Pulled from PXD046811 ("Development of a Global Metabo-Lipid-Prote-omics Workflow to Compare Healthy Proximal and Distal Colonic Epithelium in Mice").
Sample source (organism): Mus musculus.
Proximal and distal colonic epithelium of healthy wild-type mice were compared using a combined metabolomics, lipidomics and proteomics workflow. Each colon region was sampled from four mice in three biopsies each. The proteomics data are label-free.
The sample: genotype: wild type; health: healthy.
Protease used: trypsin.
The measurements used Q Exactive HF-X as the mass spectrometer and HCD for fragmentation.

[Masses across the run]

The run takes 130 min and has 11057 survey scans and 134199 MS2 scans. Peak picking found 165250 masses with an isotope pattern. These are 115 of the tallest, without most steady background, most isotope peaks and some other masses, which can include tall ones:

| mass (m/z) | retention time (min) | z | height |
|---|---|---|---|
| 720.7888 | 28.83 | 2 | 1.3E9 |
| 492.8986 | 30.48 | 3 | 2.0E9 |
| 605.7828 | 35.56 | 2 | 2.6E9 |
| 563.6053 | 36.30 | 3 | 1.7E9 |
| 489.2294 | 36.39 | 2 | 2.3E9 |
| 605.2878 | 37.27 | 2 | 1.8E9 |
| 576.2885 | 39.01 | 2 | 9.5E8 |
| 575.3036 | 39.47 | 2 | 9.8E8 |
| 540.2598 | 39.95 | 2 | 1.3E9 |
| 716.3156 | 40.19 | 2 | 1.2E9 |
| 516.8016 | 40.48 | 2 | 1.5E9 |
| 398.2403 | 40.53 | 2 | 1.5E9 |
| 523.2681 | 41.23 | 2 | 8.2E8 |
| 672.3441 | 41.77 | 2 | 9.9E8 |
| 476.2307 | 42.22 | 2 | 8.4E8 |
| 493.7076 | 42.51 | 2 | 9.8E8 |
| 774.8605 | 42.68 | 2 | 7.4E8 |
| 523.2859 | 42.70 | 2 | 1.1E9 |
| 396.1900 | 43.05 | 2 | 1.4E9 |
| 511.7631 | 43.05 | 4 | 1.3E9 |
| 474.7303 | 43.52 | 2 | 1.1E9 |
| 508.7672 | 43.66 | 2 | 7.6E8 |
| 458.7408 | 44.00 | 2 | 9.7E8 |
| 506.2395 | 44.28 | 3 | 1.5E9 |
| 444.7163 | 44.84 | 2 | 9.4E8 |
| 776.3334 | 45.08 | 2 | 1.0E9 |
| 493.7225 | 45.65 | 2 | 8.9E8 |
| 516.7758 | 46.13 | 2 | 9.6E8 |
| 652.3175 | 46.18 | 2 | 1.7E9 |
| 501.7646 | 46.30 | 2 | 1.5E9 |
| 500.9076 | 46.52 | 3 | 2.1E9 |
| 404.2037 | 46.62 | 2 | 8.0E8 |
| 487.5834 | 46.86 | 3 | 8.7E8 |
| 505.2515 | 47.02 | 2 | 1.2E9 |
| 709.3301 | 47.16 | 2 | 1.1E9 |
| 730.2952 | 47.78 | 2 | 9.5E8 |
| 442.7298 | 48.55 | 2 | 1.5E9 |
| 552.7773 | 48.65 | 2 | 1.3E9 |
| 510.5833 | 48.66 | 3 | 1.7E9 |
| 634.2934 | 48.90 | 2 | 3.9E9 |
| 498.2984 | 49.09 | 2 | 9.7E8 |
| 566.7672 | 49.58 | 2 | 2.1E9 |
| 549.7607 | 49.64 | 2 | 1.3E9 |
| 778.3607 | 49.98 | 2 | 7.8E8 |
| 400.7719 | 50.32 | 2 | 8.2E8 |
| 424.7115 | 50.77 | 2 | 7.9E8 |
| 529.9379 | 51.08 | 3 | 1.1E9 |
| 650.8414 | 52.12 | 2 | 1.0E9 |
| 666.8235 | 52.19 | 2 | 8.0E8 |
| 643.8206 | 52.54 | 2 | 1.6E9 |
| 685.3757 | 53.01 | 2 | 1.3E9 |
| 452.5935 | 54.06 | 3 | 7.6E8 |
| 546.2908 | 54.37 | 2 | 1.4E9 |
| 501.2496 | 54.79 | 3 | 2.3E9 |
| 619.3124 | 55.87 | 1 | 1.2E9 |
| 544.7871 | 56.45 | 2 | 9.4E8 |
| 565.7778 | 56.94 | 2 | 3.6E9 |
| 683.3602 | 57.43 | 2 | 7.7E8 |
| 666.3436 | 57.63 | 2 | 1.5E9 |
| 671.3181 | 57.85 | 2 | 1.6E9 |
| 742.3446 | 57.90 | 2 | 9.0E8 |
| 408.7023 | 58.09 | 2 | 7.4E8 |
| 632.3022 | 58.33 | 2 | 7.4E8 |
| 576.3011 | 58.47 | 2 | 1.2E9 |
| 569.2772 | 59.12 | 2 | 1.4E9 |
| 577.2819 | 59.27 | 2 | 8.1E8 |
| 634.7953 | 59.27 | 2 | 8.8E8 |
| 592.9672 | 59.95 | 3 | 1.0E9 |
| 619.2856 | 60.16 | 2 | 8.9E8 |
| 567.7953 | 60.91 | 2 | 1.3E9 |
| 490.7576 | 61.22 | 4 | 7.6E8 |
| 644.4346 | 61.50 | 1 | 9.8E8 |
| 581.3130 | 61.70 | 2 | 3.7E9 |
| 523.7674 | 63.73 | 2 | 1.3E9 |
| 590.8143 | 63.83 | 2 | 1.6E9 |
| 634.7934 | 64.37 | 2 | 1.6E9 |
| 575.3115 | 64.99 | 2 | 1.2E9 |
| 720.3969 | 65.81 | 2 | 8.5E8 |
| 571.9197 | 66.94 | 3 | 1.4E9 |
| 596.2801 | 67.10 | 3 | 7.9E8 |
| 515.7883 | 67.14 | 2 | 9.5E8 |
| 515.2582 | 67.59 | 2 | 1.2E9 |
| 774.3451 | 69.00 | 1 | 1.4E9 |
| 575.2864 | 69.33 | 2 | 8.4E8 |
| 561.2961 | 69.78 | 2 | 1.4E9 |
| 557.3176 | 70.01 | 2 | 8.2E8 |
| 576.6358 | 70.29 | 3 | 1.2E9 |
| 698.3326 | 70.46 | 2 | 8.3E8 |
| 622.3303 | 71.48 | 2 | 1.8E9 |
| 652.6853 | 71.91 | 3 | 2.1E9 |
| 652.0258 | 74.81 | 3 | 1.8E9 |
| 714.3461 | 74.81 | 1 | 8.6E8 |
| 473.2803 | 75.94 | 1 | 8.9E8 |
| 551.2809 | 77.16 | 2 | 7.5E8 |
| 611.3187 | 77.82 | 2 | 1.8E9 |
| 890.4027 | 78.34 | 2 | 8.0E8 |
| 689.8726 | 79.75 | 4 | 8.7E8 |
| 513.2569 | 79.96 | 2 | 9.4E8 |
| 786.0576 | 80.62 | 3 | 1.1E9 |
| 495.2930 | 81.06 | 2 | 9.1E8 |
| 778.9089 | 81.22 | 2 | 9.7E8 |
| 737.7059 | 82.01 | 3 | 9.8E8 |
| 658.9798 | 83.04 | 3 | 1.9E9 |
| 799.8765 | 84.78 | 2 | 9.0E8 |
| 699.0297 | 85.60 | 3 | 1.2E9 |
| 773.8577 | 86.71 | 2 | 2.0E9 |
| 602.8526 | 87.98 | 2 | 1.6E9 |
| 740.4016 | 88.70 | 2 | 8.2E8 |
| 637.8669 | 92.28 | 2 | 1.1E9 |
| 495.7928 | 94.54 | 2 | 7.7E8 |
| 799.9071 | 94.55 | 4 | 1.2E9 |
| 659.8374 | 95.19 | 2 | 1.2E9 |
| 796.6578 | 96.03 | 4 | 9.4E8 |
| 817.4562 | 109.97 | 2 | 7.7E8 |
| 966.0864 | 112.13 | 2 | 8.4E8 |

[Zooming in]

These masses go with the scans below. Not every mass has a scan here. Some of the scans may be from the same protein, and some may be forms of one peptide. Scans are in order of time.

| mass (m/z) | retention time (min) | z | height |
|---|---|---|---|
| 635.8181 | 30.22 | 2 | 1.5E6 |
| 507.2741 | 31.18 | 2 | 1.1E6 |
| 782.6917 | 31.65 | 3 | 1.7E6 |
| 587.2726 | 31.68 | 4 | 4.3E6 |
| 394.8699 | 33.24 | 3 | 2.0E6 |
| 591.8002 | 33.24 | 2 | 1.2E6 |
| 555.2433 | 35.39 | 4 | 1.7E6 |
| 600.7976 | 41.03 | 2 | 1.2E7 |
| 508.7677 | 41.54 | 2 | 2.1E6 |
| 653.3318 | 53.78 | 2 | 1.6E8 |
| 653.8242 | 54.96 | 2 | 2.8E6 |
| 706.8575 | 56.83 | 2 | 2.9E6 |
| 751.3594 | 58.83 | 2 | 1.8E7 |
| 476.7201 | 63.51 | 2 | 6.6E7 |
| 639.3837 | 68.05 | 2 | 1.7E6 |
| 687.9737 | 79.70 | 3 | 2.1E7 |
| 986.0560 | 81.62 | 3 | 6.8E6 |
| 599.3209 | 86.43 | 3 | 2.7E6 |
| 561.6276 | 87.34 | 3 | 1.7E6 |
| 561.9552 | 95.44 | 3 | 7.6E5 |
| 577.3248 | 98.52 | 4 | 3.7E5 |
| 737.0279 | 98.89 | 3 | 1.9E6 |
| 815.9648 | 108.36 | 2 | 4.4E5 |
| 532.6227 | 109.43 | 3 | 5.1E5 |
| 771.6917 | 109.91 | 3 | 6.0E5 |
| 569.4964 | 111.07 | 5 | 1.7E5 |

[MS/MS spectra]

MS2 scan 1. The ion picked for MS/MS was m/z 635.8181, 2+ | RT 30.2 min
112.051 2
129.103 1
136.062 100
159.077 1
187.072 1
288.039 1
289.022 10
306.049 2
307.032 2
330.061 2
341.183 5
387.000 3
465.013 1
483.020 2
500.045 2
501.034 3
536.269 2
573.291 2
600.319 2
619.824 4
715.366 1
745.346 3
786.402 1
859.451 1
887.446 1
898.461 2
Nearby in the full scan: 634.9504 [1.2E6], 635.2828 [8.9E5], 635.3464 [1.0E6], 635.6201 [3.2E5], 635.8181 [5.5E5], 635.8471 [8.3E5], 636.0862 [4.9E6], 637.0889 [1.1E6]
Putative peptide: QAPETDKKN[Ammonia-loss]EK
Confidence: outside chance, 35%
Not ruled out: nothing close
Protein: Protein LYRIC (Mtdh, Q80WJ7), if the peptide is right
Identified fragments:
y9²⁺ 536.269
b8 898.461
y1-H2O 129.103

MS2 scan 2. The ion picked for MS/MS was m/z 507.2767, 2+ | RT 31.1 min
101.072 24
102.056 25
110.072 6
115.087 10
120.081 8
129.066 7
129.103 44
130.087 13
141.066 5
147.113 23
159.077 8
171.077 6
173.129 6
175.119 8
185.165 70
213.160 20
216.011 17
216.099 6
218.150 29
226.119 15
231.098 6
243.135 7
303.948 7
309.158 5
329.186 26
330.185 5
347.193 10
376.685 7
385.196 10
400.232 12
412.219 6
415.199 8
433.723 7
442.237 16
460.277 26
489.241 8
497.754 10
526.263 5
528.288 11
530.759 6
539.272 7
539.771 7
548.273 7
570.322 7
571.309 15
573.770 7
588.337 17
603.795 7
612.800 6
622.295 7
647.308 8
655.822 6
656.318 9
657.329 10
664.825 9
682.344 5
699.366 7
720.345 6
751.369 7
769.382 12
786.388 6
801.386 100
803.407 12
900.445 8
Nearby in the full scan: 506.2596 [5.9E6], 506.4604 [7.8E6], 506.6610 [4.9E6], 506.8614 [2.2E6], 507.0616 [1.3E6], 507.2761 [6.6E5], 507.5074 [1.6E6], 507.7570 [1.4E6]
Putative peptide: LVGSEQAPGR
Confidence: probable, 90%
Not ruled out: nothing close
Protein: Rab-like protein 6 (Rabl6, Q5U3K5)
Identified fragments:
y1 +R 175.119
y4 +APG 400.232
y5 +Q 528.288
y6 +E 657.329
y8 +GS 801.386
y9 +V 900.445
b2 +LV 213.160
a2 185.165
int APG 226.119
imm(Q) 101.072
imm(E) 102.056

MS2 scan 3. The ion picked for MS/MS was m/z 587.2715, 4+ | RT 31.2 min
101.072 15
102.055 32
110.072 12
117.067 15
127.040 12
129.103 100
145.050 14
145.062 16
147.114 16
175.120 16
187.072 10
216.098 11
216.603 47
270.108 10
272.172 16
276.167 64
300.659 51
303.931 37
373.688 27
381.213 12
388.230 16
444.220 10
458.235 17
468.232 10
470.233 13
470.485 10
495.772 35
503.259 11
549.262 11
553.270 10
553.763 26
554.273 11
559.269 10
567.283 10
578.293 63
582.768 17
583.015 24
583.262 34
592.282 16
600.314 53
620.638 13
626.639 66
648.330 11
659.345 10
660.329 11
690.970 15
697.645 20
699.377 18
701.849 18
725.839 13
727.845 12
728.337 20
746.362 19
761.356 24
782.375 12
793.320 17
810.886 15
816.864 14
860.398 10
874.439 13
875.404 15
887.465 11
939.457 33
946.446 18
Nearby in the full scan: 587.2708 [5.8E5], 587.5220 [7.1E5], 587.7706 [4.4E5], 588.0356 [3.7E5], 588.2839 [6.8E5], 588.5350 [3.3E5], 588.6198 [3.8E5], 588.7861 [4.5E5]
Putative peptide: KQGEDNSHTQDTEDLEKDTR
Confidence: probable, 90%
Not ruled out: nothing close
Protein: Protein LYRIC (Mtdh, Q80WJ7)
Identified fragments:
y1 +R 175.120
y2 +T 276.167
y5 +EKD 648.330
y6²⁺ +L 381.213
y9²⁺ +TED 553.763
y12²⁺ +TQD 725.839
b14²⁺ 793.320
b18³⁺ 690.970
p-H2O⁴⁺ 582.768
p-NH3⁴⁺ 583.015
imm(Q) 101.072
imm(E) 102.055
imm(H) 110.072
p-NH3⁴⁺+i 583.262

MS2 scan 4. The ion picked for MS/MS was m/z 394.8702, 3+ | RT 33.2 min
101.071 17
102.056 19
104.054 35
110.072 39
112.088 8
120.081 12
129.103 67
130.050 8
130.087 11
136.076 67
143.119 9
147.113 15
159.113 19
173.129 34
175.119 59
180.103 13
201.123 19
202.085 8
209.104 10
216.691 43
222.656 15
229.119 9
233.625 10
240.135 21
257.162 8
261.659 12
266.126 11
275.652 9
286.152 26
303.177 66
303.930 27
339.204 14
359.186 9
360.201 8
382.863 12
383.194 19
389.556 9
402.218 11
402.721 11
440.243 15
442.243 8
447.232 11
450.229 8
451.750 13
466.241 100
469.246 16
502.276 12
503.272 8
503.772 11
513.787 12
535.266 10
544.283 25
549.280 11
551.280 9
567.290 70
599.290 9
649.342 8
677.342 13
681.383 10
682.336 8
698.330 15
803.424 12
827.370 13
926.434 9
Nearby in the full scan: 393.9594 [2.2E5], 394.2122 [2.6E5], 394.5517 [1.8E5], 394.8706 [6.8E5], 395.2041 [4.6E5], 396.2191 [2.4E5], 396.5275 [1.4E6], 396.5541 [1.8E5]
Putative peptide: QKVEMTYQR
Confidence: secure, 99%
Not ruled out: nothing close
Protein: UMP-CMP kinase 2, mitochondrial (Cmpk2, Q3U5Q7)
Identified fragments:
y1 +R 175.119
y2 +Q 303.177
y3 +Y 466.241
y3²⁺ 233.625
y4 +T 567.290
y5 +M 698.330
y6 +E 827.370
y7 +V 926.434
b2 +QK 257.162
b6²⁺ 359.186
y2-NH3 286.152
y4-H2O 549.280
b2-NH3 240.135
b3-NH3 339.204
b5-NH3 599.290
a1 101.071
int VE-CO 201.123
int VE 229.119
imm(E) 102.056
imm(M) 104.054
imm(R-NH3) 112.088
imm(Y) 136.076

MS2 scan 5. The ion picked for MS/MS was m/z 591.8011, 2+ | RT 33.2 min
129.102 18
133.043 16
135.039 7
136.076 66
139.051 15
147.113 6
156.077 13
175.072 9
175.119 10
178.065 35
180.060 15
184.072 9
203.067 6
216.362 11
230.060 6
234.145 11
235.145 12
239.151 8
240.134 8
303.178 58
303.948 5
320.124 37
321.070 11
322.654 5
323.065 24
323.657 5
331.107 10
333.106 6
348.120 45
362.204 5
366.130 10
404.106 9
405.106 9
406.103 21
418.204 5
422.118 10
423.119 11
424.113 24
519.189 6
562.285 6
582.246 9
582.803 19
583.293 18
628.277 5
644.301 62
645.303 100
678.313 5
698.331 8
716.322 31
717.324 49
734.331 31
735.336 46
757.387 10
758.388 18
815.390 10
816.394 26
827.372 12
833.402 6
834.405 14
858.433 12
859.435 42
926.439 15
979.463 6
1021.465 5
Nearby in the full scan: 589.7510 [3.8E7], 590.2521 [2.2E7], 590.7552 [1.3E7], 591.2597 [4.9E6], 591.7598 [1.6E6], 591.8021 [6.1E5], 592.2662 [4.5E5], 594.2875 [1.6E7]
Same neutral mass as scan 4, in a different charge state and at about the same time. The peaks in common include scan 4's y1, y2, y5, y6 and y7.
Putative peptide: QKVEMTYQR
Confidence: secure, 99%
Not ruled out: nothing close
Protein: UMP-CMP kinase 2, mitochondrial (Cmpk2, Q3U5Q7)
Identified fragments:
y1 +R 175.119
y2 +Q 303.178
y5 +MTY 698.331
y6 +E 827.372
y7 +V 926.439
b2-H2O 239.151
b2-NH3 240.134
p-NH3²⁺ 583.293
imm(Y) 136.076

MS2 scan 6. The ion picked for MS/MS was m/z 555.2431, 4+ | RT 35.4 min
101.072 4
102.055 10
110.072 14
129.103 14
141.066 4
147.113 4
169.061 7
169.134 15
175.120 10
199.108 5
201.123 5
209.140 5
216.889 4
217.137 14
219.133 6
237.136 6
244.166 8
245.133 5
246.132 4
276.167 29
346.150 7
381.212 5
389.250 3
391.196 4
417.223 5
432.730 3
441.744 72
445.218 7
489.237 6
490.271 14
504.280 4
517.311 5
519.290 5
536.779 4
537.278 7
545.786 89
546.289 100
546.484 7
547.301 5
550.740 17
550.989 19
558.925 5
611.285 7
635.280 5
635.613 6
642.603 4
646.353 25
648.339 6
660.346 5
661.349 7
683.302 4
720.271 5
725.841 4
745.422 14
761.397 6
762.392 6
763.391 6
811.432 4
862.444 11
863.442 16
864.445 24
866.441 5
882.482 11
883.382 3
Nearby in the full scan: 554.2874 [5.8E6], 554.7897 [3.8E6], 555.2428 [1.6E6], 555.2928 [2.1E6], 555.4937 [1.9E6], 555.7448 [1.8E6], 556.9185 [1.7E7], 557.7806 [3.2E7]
Relative to scan 3, the neutral mass is about 128.11 Da lighter. Recurring here: scan 3's y1, y2, y5, y6²⁺ and y12²⁺.
Putative peptide: QGEDNSHTQDTEDLEKDTR
Confidence: secure, 99%
Not ruled out: nothing close
Protein: Protein LYRIC (Mtdh, Q80WJ7)
Identified fragments:
y1 +R 175.120
y2 +T 276.167
y3 +D 391.196
y4 +K 519.290
y5 +E 648.339
y6²⁺ +L 381.212
y10²⁺ 611.285
y12²⁺ +TQ 725.841
y14³⁺ +SH 558.925
y16³⁺ +DN 635.280
b2-NH3 169.061
b13-H2O²⁺ 720.271
a1 101.072
p-H2O⁴⁺ 550.740
p-NH3⁴⁺ 550.989
imm(E) 102.055
imm(H) 110.072
y16³⁺+i 635.613
Likely also present: EPHVEQITR, 2+, precursor 554.79. Ions: y3 389.250, y4 517.311, y5 646.353, y6 745.422, y7 882.482

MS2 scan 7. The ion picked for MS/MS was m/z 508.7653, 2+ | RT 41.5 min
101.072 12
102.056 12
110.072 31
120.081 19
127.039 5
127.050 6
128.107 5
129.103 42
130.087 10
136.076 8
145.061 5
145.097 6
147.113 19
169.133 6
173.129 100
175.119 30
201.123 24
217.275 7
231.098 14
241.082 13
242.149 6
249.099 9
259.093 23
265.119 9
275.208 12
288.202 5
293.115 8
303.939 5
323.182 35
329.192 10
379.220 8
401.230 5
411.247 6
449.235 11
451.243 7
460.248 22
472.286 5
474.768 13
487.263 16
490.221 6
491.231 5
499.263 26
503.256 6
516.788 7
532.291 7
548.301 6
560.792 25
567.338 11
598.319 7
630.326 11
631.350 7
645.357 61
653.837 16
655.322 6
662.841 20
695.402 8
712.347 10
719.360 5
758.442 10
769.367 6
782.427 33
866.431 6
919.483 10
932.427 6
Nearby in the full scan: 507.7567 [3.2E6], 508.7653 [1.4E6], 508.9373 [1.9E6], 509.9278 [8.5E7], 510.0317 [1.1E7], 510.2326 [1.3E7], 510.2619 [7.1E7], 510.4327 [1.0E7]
Putative peptide: EELPVNTSK
Confidence: secure, 99%
Not ruled out: nothing close
Protein: Protein LYRIC (Mtdh, Q80WJ7)
Identified fragments:
y1 +K 147.113
y4 +NTS 449.235
y5 +V 548.301
y6 +P 645.357
y6²⁺ 323.182
y7 +L 758.442
b2 +EE 259.093
y1-H2O 129.103
y1-NH3 130.087
b2-H2O 241.082
a1 102.056
a2 231.098

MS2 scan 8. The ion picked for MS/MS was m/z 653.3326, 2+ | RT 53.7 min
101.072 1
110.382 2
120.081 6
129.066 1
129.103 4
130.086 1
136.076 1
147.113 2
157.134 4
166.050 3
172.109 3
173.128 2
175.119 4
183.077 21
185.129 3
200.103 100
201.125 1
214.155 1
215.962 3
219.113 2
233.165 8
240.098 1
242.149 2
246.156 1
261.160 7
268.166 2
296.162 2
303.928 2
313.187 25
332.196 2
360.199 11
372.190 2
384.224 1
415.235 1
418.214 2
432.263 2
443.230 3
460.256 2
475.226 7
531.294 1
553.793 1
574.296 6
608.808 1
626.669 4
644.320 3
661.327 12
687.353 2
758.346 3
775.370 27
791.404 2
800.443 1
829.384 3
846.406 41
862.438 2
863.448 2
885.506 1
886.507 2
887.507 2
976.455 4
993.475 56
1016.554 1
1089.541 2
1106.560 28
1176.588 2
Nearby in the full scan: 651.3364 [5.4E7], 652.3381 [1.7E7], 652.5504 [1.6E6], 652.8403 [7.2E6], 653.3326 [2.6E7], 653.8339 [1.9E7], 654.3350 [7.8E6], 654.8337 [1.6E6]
Putative peptide: AQIFANSVDNAR
Confidence: secure, 99%
Not ruled out: nothing close
Protein: Keratin, type I cytoskeletal 18 (Krt18, P05784) (or a close relative)
Identified fragments:
y1 +R 175.119
y2 +A 246.156
y3 +N 360.199
y4 +D 475.226
y5 +V 574.296
y6 +S 661.327
y7 +N 775.370
y8 +A 846.406
y9 +F 993.475
y10 +I 1106.560
b2 +AQ 200.103
b3 +I 313.187
b4 +F 460.256
b5 +A 531.294
y7-NH3 758.346
y8-NH3 829.384
y9-NH3 976.455
y10-NH3 1089.541
y11-H2O²⁺ 608.808
b2-NH3 183.077
b3-NH3 296.162
b4-NH3 443.230
a2 172.109
a4 432.263
p-H2O²⁺ 644.320
int QI-CO 214.155
int FA 219.113
int IF-CO 233.165
int QI 242.149
int IF 261.160
int IFA 332.196
int ANSV 372.190
imm(Q) 101.072
imm(F) 120.081

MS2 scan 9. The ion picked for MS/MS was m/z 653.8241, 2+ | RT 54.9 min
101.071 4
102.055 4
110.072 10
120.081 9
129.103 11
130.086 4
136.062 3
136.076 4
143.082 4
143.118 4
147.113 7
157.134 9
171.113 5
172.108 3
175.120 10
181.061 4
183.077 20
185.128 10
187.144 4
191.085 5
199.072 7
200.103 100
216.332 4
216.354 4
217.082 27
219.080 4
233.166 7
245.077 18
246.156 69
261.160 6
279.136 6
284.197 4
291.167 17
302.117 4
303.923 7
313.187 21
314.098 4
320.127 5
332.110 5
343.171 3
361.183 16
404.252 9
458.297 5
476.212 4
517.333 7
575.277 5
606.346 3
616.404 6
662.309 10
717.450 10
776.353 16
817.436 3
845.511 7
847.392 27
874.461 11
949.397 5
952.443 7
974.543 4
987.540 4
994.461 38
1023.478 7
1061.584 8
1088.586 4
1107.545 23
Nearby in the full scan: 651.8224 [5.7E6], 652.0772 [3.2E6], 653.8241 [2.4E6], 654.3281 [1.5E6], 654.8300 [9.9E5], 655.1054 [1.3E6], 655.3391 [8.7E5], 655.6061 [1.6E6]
Against scan 8, this peptide measures about 0.98 Da heavier. Recurring here: scan 8's b2, b3, y1 and y2. Shifted by that mass: scan 8's y3 to 361.183, y4 to 476.212, y5 to 575.277, y6 to 662.309, y7 to 776.353.
Putative peptide: AQIFANSVDN[Deamidated]AR
Confidence: secure, 99%
Not ruled out: nothing close
Protein: Keratin, type I cytoskeletal 18 (Krt18, P05784) (or a close relative)
Identified fragments:
y1 +R 175.120
y2 +A 246.156
y3 +N[Deamidated] 361.183
y4 +D 476.212
y5 +V 575.277
y6 +S 662.309
y7 +N 776.353
y8 +A 847.392
y9 +F 994.461
y10 +I 1107.545
b2 +AQ 200.103
b3 +I 313.187
y3-H2O 343.171
b2-NH3 183.077
a2 172.108
int IF-CO 233.166
int IF 261.160
imm(Q) 101.071
imm(F) 120.081

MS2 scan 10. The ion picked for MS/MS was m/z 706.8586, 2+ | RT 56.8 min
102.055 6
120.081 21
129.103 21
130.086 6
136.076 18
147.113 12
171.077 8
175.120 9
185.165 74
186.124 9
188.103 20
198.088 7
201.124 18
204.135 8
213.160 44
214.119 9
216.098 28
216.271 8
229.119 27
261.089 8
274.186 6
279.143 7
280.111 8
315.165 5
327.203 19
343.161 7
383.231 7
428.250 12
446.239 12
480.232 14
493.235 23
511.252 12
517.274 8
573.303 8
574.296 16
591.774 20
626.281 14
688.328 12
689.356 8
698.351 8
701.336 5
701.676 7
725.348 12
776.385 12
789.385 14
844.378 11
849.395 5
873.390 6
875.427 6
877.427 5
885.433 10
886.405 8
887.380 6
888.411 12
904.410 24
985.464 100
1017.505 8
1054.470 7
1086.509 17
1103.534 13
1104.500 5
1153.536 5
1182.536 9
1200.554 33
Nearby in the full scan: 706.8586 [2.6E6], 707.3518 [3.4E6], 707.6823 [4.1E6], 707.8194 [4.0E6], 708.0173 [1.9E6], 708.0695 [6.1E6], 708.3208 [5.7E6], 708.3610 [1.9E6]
Putative peptide: LVNTPYVDNSYK
Confidence: secure, 99%
Not ruled out: nothing close
Protein: Serine beta-lactamase-like protein LACTB, mitochondrial (Lactb, Q9EP89)
Identified fragments:
y1 +K 147.113
y4 +NSY 511.252
y5 +D 626.281
y6 +V 725.348
y7 +Y 888.411
y8 +P 985.464
y8²⁺ 493.235
y9 +T 1086.509
y10 +N 1200.554
b2 +LV 213.160
b3 +N 327.203
b4 +T 428.250
b10 1103.534
y1-H2O 129.103
y1-NH3 130.086
y10-H2O 1182.536
y10-H2O²⁺ 591.774
b8-NH3 885.433
a2 185.165
int VN-CO 186.124
int NT-CO 188.103
int NT-H2O 198.088
int VN 214.119
int NT 216.098
int VNT 315.165
imm(Y) 136.076

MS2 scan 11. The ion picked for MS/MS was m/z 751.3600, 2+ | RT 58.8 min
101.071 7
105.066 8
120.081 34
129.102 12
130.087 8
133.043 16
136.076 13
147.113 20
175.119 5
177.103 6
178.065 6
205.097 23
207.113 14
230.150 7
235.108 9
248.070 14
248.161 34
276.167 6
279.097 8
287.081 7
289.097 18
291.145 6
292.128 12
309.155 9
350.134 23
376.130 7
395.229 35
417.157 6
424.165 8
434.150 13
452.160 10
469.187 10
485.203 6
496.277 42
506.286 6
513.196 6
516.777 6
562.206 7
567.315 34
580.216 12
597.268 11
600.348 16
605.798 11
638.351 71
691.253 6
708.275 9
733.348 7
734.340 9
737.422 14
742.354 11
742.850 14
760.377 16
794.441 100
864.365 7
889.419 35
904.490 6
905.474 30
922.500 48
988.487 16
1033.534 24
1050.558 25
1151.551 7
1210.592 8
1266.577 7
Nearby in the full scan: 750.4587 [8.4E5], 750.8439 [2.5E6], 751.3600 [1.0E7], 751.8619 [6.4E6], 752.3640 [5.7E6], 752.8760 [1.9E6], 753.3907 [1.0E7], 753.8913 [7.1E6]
Putative peptide: FGSC[Carbamidomethyl]QQGVAATFTK
Confidence: secure, 99%
Not ruled out: nothing close
Protein: Integrin alpha-6 (Itga6, Q61739)
Identified fragments:
y1 +K 147.113
y2 +T 248.161
y3 +F 395.229
y4 +T 496.277
y5 +A 567.315
y6 +A 638.351
y7 +V 737.422
y8 +G 794.441
y9 +Q 922.500
y10 +Q 1050.558
y11 +C[Carbamidomethyl] 1210.592
y11²⁺ 605.798
b2 +FG 205.097
b3 +S 292.128
b4 +C[Carbamidomethyl] 452.160
b5 +Q 580.216
b6 +Q 708.275
b8 +GV 864.365
y1-H2O 129.102
y1-NH3 130.087
y2-H2O 230.150
y9-H2O 904.490
y9-NH3 905.474
y10-NH3 1033.534
y10-H2O²⁺ 516.777
b4-H2O 434.150
b5-H2O 562.206
b6-NH3 691.253
a2 177.103
a4 424.165
p-H2O²⁺ 742.354
p-NH3²⁺ 742.850
int SC[Carbamidomethyl] 248.070
int C[Carbamidomethyl]Q 289.097
int SC[Carbamidomethyl]Q 376.130
int C[Carbamidomethyl]QQ 417.157
imm(Q) 101.071
imm(F) 120.081
imm(C(cam)) 133.043
Likely also present: AYDYVEC[Carbamidomethyl]PVTGAR, 2+, precursor 750.84. Ions: y1 175.119, b2 235.108, b3 350.134, b4 513.196, y6 600.348, y7 760.377, y8 889.419, y9 988.487, y10 1151.551, y11 1266.577

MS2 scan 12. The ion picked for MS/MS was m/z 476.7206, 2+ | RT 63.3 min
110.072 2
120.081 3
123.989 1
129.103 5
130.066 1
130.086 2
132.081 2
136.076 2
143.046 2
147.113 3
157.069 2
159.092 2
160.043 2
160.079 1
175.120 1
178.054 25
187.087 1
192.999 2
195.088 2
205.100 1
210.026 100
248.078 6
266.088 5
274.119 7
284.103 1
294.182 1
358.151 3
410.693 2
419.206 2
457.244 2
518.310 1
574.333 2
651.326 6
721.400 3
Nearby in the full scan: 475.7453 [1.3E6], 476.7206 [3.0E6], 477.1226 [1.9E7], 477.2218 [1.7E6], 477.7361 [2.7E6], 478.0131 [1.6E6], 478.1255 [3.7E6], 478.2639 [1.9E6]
Putative peptide: DWGHYFK
Confidence: secure, 99%
Not ruled out: nothing close
Protein: Keratin, type I cytoskeletal 18 (Krt18, P05784) (or a close relative)
Identified fragments:
y1 +K 147.113
y2 +F 294.182
y3 +Y 457.244
y5 +GH 651.326
y6²⁺ +W 419.206
y1-H2O 129.103
y1-NH3 130.086
y6-NH3²⁺ 410.693
b2-H2O 284.103
a2 274.119
imm(H) 110.072
imm(F) 120.081
imm(Y) 136.076
imm(W) 159.092

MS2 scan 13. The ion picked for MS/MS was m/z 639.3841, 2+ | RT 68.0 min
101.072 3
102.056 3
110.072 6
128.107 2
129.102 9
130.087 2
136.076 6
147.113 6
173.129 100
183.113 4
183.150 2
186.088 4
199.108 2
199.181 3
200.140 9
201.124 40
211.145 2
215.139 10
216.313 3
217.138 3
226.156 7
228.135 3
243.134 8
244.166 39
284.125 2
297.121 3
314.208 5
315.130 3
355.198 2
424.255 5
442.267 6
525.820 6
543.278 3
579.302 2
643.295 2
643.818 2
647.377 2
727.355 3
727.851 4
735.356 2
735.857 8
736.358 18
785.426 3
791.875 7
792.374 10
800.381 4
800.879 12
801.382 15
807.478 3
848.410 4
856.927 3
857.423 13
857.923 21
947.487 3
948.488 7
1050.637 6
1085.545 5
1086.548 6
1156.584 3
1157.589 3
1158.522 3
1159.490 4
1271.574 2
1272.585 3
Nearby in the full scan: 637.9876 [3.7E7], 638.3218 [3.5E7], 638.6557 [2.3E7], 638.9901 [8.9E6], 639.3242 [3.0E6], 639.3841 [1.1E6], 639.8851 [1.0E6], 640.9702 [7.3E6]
Putative peptide: QVPLQLQQVPK
Confidence: probable, 90%
Not ruled out: nothing close
Protein: NADPH oxidase activator 1 (Noxa1, Q8CJ00)
Identified fragments:
y1 +K 147.113
y2 +P 244.166
y9 1050.637
y9²⁺ 525.820
b2 +QV 228.135
b7 807.478
y1-H2O 129.102
y1-NH3 130.087
y2-H2O 226.156
a1 101.072
a2 200.140

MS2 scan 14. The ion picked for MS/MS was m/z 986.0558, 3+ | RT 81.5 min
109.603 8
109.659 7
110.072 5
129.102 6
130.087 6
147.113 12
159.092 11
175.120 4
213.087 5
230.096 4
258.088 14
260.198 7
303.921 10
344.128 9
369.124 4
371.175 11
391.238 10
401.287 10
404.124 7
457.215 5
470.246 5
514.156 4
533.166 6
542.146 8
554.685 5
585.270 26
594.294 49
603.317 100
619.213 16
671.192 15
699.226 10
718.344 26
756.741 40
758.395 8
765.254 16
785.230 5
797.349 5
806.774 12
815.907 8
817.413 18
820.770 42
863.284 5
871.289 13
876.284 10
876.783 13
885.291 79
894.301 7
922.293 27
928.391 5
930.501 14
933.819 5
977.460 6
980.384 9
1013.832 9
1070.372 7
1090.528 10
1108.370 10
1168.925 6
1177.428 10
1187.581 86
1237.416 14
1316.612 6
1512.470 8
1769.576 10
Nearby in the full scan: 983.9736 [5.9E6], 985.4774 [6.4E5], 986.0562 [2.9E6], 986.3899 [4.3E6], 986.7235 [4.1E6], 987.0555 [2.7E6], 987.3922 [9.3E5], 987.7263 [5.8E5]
Putative peptide: C[Pyro-carbamidomethyl]TC[Carbamidomethyl]HEGGHWEC[Carbamidomethyl]DQEPC[Carbamidomethyl]LVDPDMIK
Confidence: favoured, 70%
Not ruled out: nothing close
Protein: Tubulointerstitial nephritis antigen-like (Tinagl1, Q99JR5), if the peptide is right
Identified fragments:
y1 +K 147.113
y2 +I 260.198
y3 +M 391.238
y5 +PD 603.317
y6 +D 718.344
y7 +V 817.413
y8 +L 930.501
y9 +C[Carbamidomethyl] 1090.528
y10 +P 1187.581
y10²⁺ 594.294
y11 +E 1316.612
b4 542.146
b5 +E 671.192
b7 +GG 785.230
b8 +H 922.293
b9 +W 1108.370
b9²⁺ 554.685
b10 +E 1237.416
b10²⁺ 619.213
b11²⁺ +C[Carbamidomethyl] 699.226
b12 +D 1512.470
b12²⁺ 756.741
b13²⁺ +Q 820.770
b14 +E 1769.576
b14²⁺ 885.291
b15²⁺ +P 933.819
b16²⁺ +C[Carbamidomethyl] 1013.832
b17²⁺ +L 1070.372
b19²⁺ +VD 1177.428
y1-H2O 129.102
y1-NH3 130.087
b14-H2O²⁺ 876.284
b14-NH3²⁺ 876.783
a4 514.156
a8 894.301
p-NH3³⁺ 980.384
int DP 213.087
int PDM 344.128
int PC[Carbamidomethyl]L 371.175
int C[Carbamidomethyl]DQ 404.124
int PDMI 457.215
int PC[Carbamidomethyl]LV 470.246
int EC[Carbamidomethyl]DQ 533.166
int PC[Carbamidomethyl]LVD 585.270
imm(H) 110.072
imm(W) 159.092

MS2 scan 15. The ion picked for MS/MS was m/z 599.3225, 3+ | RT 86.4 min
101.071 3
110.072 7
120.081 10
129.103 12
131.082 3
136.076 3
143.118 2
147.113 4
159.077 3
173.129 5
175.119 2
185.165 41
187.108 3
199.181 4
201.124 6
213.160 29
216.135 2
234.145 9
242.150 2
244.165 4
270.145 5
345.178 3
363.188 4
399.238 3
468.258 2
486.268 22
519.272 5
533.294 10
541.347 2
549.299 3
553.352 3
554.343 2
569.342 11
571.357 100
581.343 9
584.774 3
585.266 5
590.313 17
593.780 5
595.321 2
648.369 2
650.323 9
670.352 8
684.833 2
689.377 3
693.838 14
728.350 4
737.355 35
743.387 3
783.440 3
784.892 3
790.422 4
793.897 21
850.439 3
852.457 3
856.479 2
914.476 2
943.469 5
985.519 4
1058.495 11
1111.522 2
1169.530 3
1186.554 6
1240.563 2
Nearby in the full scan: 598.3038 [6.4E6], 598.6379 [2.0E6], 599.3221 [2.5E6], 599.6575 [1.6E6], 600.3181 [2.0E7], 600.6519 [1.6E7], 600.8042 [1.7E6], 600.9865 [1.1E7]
Putative peptide: ASFSKPLFQTVAAIC[Carbamidomethyl]R
Confidence: probable, 90%
Not ruled out: nothing close
Protein: Fermitin family homolog 3 (Fermt3, Q8K1B8)
Identified fragments:
y1 +R 175.119
y4 +AIC[Carbamidomethyl] 519.272
y5 +A 590.313
y6 +V 689.377
y7 +T 790.422
b2 +AS 159.077
b11-NH3²⁺ 595.321
a2 131.082
imm(Q) 101.071
imm(F) 120.081
Likely also present: VLISSLQDC[Carbamidomethyl]LHGIESK, 3+, precursor 600.32. Ions: y1 147.113, b2 213.160, y2 234.145, y3 363.188, y5 533.294, y6 670.352, y7 783.440, b8 856.479, y8 943.469, y9 1058.495, y10 1186.554

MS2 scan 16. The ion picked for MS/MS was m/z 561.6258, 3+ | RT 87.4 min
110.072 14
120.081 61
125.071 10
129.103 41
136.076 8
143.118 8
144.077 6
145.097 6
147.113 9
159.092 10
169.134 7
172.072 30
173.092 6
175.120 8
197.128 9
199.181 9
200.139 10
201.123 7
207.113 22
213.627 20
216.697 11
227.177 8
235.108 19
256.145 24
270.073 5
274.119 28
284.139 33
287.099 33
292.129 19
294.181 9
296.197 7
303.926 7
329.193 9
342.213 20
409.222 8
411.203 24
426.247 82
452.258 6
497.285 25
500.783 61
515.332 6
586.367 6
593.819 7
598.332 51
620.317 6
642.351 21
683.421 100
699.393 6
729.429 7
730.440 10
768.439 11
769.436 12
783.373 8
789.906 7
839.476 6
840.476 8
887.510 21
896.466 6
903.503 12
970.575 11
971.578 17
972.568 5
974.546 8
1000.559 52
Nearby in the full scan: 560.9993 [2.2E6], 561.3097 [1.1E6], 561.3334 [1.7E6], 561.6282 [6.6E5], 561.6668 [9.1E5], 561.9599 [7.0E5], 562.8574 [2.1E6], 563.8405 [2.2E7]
Putative peptide: NGDLPWPPLRNEFK
Confidence: secure, 99%
Not ruled out: nothing close
Protein: Dihydrofolate reductase (Dhfr, P00375)
Identified fragments:
y1 +K 147.113
y2 +F 294.181
y7 903.503
y7²⁺ 452.258
y8 +P 1000.559
y8²⁺ 500.783
y9²⁺ +W 593.819
y10²⁺ +P 642.351
b2 +NG 172.072
b3 +D 287.099
y1-H2O 129.103
b3-NH3 270.073
a2 144.077
imm(F) 120.081
imm(W) 159.092
Likely also present: AKPVVSFIAGITAPPGR, 3+, precursor 561.00. Ions: y1 175.120, b2 200.139, y3 329.193, y4 426.247, y5 497.285, y6 598.332, b7 729.429, y8 768.439, y9 839.476, b10 970.575

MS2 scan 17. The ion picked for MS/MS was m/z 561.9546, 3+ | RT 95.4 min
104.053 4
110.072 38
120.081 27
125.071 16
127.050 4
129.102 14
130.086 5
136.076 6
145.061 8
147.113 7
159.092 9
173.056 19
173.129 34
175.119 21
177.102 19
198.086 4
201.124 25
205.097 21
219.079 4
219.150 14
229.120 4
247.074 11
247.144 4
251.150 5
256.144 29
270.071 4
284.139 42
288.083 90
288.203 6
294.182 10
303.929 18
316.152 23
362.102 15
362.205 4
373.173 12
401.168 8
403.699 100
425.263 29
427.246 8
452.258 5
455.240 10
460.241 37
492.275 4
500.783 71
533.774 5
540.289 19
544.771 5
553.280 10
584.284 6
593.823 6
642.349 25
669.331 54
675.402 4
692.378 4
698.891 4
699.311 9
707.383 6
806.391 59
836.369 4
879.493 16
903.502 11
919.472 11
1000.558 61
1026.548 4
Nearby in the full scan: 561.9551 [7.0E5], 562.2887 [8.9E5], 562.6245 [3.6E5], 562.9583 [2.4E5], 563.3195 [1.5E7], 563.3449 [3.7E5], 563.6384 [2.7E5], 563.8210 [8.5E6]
Against scan 16, this peptide measures about 0.99 Da heavier. The peaks in common include scan 16's y1, y2, y7, y7²⁺, y8, y8²⁺, y9²⁺ and y10²⁺. Shifted by that mass: that scan's b2 to 173.056, b3 to 288.083.
Putative peptide: N[Deamidated]GDLPWPPLRNEFK
Confidence: secure, 98%
Not ruled out: nothing close
Protein: Dihydrofolate reductase (Dhfr, P00375)
Identified fragments:
y1 +K 147.113
y2 +F 294.182
y7 903.502
y7²⁺ 452.258
y8 +P 1000.558
y8²⁺ 500.783
y9²⁺ +W 593.823
y10²⁺ +P 642.349
y11²⁺ +L 698.891
b2 +N[Deamidated]G 173.056
b3 +D 288.083
b4 +L 401.168
y1-H2O 129.102
y1-NH3 130.086
y8-NH3²⁺ 492.275
b3-H2O 270.071
a2 145.061
a4 373.173
int PPLRNE 707.383
imm(F) 120.081
imm(W) 159.092

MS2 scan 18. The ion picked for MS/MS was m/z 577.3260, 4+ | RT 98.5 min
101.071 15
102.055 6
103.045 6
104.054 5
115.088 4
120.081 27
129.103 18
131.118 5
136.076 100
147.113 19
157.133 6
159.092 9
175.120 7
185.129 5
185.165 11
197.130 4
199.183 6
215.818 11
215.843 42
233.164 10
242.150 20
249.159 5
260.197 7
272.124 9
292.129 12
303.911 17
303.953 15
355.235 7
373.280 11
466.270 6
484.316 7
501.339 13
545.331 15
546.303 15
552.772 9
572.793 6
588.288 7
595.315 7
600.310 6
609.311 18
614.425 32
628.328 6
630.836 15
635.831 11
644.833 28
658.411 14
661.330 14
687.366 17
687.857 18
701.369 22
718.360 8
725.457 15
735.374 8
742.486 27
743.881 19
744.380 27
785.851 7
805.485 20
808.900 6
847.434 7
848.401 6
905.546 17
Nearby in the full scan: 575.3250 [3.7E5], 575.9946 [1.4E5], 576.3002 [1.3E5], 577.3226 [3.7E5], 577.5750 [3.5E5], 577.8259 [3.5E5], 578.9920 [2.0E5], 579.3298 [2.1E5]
Putative peptide: FRLEN[Deamidated]GKEELALYQIQLLK
Confidence: secure, 98%
Not ruled out: nothing close
Protein: Bifunctional coenzyme A synthase (Coasy, Q9DBL7)
Identified fragments:
y1 +K 147.113
y2 +L 260.197
y3 +L 373.280
y4 +Q 501.339
y5 +I 614.425
y6 +Q 742.486
y7 +Y 905.546
y9²⁺ +AL 545.331
b4 546.303
b5 +N[Deamidated] 661.330
b6 +G 718.360
b9²⁺ +KEE 552.772
b10²⁺ +L 609.311
b11²⁺ +A 644.833
b12²⁺ +L 701.369
y1-H2O 129.103
y4-NH3 484.316
y6-NH3 725.457
b10-H2O²⁺ 600.310
b11-H2O²⁺ 635.831
int LA-CO 157.133
int LA 185.129
int QI 242.150
int YQ 292.129
int IQL 355.235
imm(Q) 101.071
imm(E) 102.055
imm(F) 120.081
imm(Y) 136.076

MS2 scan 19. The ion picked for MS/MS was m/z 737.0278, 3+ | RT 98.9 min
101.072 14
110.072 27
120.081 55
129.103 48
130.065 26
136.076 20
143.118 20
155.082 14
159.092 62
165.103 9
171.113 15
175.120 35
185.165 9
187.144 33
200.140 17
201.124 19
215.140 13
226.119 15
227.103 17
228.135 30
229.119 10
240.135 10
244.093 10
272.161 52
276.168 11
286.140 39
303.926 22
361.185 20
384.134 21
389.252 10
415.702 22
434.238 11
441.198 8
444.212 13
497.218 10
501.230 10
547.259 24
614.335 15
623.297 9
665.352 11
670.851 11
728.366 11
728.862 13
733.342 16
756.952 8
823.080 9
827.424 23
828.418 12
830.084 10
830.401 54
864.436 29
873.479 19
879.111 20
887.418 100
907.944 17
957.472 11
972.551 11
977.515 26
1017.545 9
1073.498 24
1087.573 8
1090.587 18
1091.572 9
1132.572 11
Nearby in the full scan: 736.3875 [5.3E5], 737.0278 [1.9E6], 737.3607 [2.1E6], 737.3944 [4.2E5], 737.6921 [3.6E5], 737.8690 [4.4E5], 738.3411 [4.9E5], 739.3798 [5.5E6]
Putative peptide: TIKYWTAANSWGPWWGER
Confidence: probable, 90%
Not ruled out: nothing close
Protein: Tubulointerstitial nephritis antigen-like (Tinagl1, Q99JR5)
Identified fragments:
y1 +R 175.120
y3 +GE 361.185
y4 +W 547.259
y5 +W 733.342
y6 +P 830.401
y6²⁺ 415.702
y7 +G 887.418
y7²⁺ 444.212
y8 +W 1073.498
b2 +TI 215.140
a2 187.144
imm(Y) 136.076
imm(W) 159.092
Likely also present: DMHLLSC[Carbamidomethyl]LESLR, 2+, precursor 737.36. Ions: b3 384.134, b4 497.218, y8 977.515, y9 1090.587

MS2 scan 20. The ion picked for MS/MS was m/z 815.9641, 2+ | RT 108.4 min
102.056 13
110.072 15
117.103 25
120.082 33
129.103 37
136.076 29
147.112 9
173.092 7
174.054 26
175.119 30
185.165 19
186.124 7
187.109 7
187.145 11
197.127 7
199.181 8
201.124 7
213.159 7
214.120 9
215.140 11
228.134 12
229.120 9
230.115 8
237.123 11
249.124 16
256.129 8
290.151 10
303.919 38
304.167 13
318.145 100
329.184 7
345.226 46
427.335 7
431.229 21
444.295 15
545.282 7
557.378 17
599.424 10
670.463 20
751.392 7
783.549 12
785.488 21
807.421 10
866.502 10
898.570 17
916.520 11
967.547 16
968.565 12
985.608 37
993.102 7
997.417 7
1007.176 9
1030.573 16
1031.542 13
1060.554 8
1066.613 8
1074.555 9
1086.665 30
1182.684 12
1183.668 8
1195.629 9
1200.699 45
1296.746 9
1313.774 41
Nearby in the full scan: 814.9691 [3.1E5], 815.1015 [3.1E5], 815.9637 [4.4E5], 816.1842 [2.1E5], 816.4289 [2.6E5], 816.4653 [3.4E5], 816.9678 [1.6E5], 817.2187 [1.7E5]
Putative peptide: VW[Dioxidation]INTSDIILVGLR
Confidence: probable, 90%
Not ruled out: nothing close
Protein: Eukaryotic translation initiation factor 1A, X-chromosomal (Eif1ax, Q8BMJ3)
Identified fragments:
y1 +R 175.119
y3 +GL 345.226
y4 +V 444.295
y5 +L 557.378
y6 +I 670.463
y7 +I 783.549
y8 +D 898.570
y9 +S 985.608
y10 +T 1086.665
y11 +N 1200.699
y12 +I 1313.774
b2 +VW[Dioxidation] 318.145
b3 +I 431.229
b4 +N 545.282
b9 1074.555
y11-H2O 1182.684
y11-NH3 1183.668
y12-NH3 1296.746
a2 290.151
int LV-CO 185.165
int DI-CO 201.124
int LV 213.159
int IN 228.134
int DI 229.120
int INT 329.184

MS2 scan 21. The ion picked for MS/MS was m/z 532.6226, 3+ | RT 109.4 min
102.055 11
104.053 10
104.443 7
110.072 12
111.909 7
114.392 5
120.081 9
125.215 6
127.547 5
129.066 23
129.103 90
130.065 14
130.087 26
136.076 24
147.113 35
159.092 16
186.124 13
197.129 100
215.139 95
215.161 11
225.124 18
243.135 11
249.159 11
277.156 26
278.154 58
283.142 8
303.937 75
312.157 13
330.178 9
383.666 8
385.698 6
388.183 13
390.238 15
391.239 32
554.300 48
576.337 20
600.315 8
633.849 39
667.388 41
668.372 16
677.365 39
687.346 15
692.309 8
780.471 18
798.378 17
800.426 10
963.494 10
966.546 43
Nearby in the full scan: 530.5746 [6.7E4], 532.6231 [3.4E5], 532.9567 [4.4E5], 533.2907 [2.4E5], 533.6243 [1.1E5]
Putative peptide: EISN[Deamidated]GKWLLYLMK
Confidence: probable, 90%
Not ruled out: nothing close
Protein: Integrin alpha-6 (Itga6, Q61739)
Identified fragments:
y1 +K 147.113
y2 +M 278.154
y3 +L 391.239
y4 +Y 554.300
y5 +L 667.388
y6 +L 780.471
y7 +W 966.546
y9²⁺ +GK 576.337
y10²⁺ +N[Deamidated] 633.849
y11²⁺ +S 677.365
b2 +EI 243.135
y1-H2O 129.103
y1-NH3 130.087
y11-H2O²⁺ 668.372
b2-H2O 225.124
b3-H2O 312.157
b7-H2O 798.378
a1 102.055
a2 215.139
int GK 186.124
int LY-CO 249.159
int LY 277.156
int SN[Deamidated]GK 388.183
int LLY 390.238
imm(M) 104.053
imm(Y) 136.076
imm(W) 159.092

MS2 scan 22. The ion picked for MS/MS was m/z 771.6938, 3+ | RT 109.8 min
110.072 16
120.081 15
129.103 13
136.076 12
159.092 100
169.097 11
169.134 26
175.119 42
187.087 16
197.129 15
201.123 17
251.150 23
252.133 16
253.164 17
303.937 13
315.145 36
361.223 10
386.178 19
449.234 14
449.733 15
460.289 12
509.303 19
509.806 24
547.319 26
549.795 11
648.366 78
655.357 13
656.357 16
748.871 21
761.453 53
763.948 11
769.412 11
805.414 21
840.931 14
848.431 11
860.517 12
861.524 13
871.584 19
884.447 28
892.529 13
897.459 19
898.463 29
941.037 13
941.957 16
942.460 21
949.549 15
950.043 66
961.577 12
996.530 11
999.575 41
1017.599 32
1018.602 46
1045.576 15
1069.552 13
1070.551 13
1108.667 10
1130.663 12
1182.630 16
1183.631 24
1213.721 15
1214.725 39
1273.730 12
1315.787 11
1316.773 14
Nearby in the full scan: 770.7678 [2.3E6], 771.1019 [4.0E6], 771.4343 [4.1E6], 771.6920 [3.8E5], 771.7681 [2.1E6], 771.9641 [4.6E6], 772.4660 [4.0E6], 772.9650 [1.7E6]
Putative peptide: EDWDSALC[Carbamidomethyl]FFSDVREPLAR
Confidence: probable, 90%
Not ruled out: nothing close
Protein: NADPH oxidase activator 1 (Noxa1, Q8CJ00)
Identified fragments:
y1 +R 175.119
y12²⁺ 748.871
y13²⁺ +L 805.414
y14²⁺ +A 840.931
y15²⁺ +S 884.447
y16²⁺ +D 941.957
imm(F) 120.081
imm(W) 159.092
y16²⁺+i 942.460

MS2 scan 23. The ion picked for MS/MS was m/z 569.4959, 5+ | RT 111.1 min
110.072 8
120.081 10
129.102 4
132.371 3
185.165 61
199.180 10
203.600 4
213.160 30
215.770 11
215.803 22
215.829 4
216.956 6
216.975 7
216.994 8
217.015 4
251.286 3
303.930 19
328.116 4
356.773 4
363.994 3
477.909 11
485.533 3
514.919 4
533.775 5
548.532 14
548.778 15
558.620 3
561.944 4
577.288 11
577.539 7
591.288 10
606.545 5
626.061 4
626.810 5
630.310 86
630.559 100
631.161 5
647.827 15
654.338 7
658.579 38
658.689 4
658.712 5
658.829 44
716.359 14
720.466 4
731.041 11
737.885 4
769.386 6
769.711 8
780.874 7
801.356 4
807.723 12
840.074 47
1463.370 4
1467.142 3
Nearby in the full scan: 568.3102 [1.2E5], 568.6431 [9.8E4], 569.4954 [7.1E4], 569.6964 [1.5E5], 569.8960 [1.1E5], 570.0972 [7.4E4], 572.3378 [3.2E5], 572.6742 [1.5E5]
Putative peptide: VILPDDVRDFIEHLDRPPGSSYFR
Confidence: probable, 90%
Not ruled out: nothing close
Protein: Rab-like protein 6 (Rabl6, Q5U3K5)
Identified fragments:
y9²⁺ 533.775
y10²⁺ +D 591.288
y11²⁺ +L 647.827
y12²⁺ +H 716.359
y12³⁺ 477.909
y13²⁺ +E 780.874
y14³⁺ +I 558.620
y18³⁺ 731.041
y19³⁺ +D 769.386
y20³⁺ +D 807.723
y21³⁺ +P 840.074
b2 +VI 213.160
a2 185.165
int PDD 328.116
imm(H) 110.072
imm(F) 120.081

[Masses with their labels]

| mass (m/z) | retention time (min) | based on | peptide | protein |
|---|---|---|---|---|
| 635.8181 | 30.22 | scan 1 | QAPETDKKN[Ammonia-loss]EK (only a guess) | Mtdh, if the peptide is right |
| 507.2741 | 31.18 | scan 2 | LVGSEQAPGR | Rabl6 |
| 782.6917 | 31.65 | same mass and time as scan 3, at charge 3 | KQGEDNSHTQDTEDLEKDTR | Mtdh |
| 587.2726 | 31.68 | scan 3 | KQGEDNSHTQDTEDLEKDTR | Mtdh |
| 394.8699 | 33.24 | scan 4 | QKVEMTYQR | Cmpk2 |
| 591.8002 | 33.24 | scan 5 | QKVEMTYQR | Cmpk2 |
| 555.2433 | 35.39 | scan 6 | QGEDNSHTQDTEDLEKDTR | Mtdh |
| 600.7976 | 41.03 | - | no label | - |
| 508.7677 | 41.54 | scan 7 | EELPVNTSK | Mtdh |
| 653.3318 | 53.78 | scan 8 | AQIFANSVDNAR | Krt18 (or a close relative) |
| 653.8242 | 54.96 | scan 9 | AQIFANSVDN[Deamidated]AR | Krt18 (or a close relative) |
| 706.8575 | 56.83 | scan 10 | LVNTPYVDNSYK | Lactb |
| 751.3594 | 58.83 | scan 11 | FGSC[Carbamidomethyl]QQGVAATFTK | Itga6 |
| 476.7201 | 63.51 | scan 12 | DWGHYFK | Krt18 (or a close relative) |
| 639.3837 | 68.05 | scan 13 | QVPLQLQQVPK | Noxa1 |
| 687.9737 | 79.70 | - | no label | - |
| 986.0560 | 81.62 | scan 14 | C[Pyro-carbamidomethyl]TC[Carbamidomethyl]HEGGHWEC[Carbamidomethyl]DQEPC[Carbamidomethyl]LVDPDMIK (uncertain) | Tinagl1, if the peptide is right |
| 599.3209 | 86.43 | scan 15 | ASFSKPLFQTVAAIC[Carbamidomethyl]R | Fermt3 |
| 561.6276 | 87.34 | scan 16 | NGDLPWPPLRNEFK | Dhfr |
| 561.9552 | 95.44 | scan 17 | N[Deamidated]GDLPWPPLRNEFK | Dhfr |
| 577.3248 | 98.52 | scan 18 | FRLEN[Deamidated]GKEELALYQIQLLK | Coasy |
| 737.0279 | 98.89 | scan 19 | TIKYWTAANSWGPWWGER | Tinagl1 |
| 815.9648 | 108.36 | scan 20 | VW[Dioxidation]INTSDIILVGLR | Eif1ax |
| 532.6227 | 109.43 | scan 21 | EISN[Deamidated]GKWLLYLMK | Itga6 |
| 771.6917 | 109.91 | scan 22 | EDWDSALC[Carbamidomethyl]FFSDVREPLAR | Noxa1 |
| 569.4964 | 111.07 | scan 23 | VILPDDVRDFIEHLDRPPGSSYFR | Rabl6 |

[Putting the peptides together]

- Scans 2 and 23: 2 peptides of Rab-like protein 6 (Rabl6, Q5U3K5). These scans cover residues 8-17 and 185-208 of its 725 residues.
- Scans 3, 6 and 7: 3 peptides of Protein LYRIC (Mtdh, Q80WJ7). These scans cover residues 448-476 of its 579 residues. Scan 1 may belong here too.
- Scans 8, 9 and 12: 2 peptides of Keratin, type I cytoskeletal 18 (Krt18, P05784). These scans cover residues 118-124 and 131-142 of its 423 residues.
- Scans 11 and 21: 2 peptides of Integrin alpha-6 (Itga6, Q61739). These scans cover residues 185-198 and 858-870 of its 1091 residues.
- Scans 13 and 22: 2 peptides of NADPH oxidase activator 1 (Noxa1, Q8CJ00). These scans cover residues 21-39 and 170-180 of its 444 residues.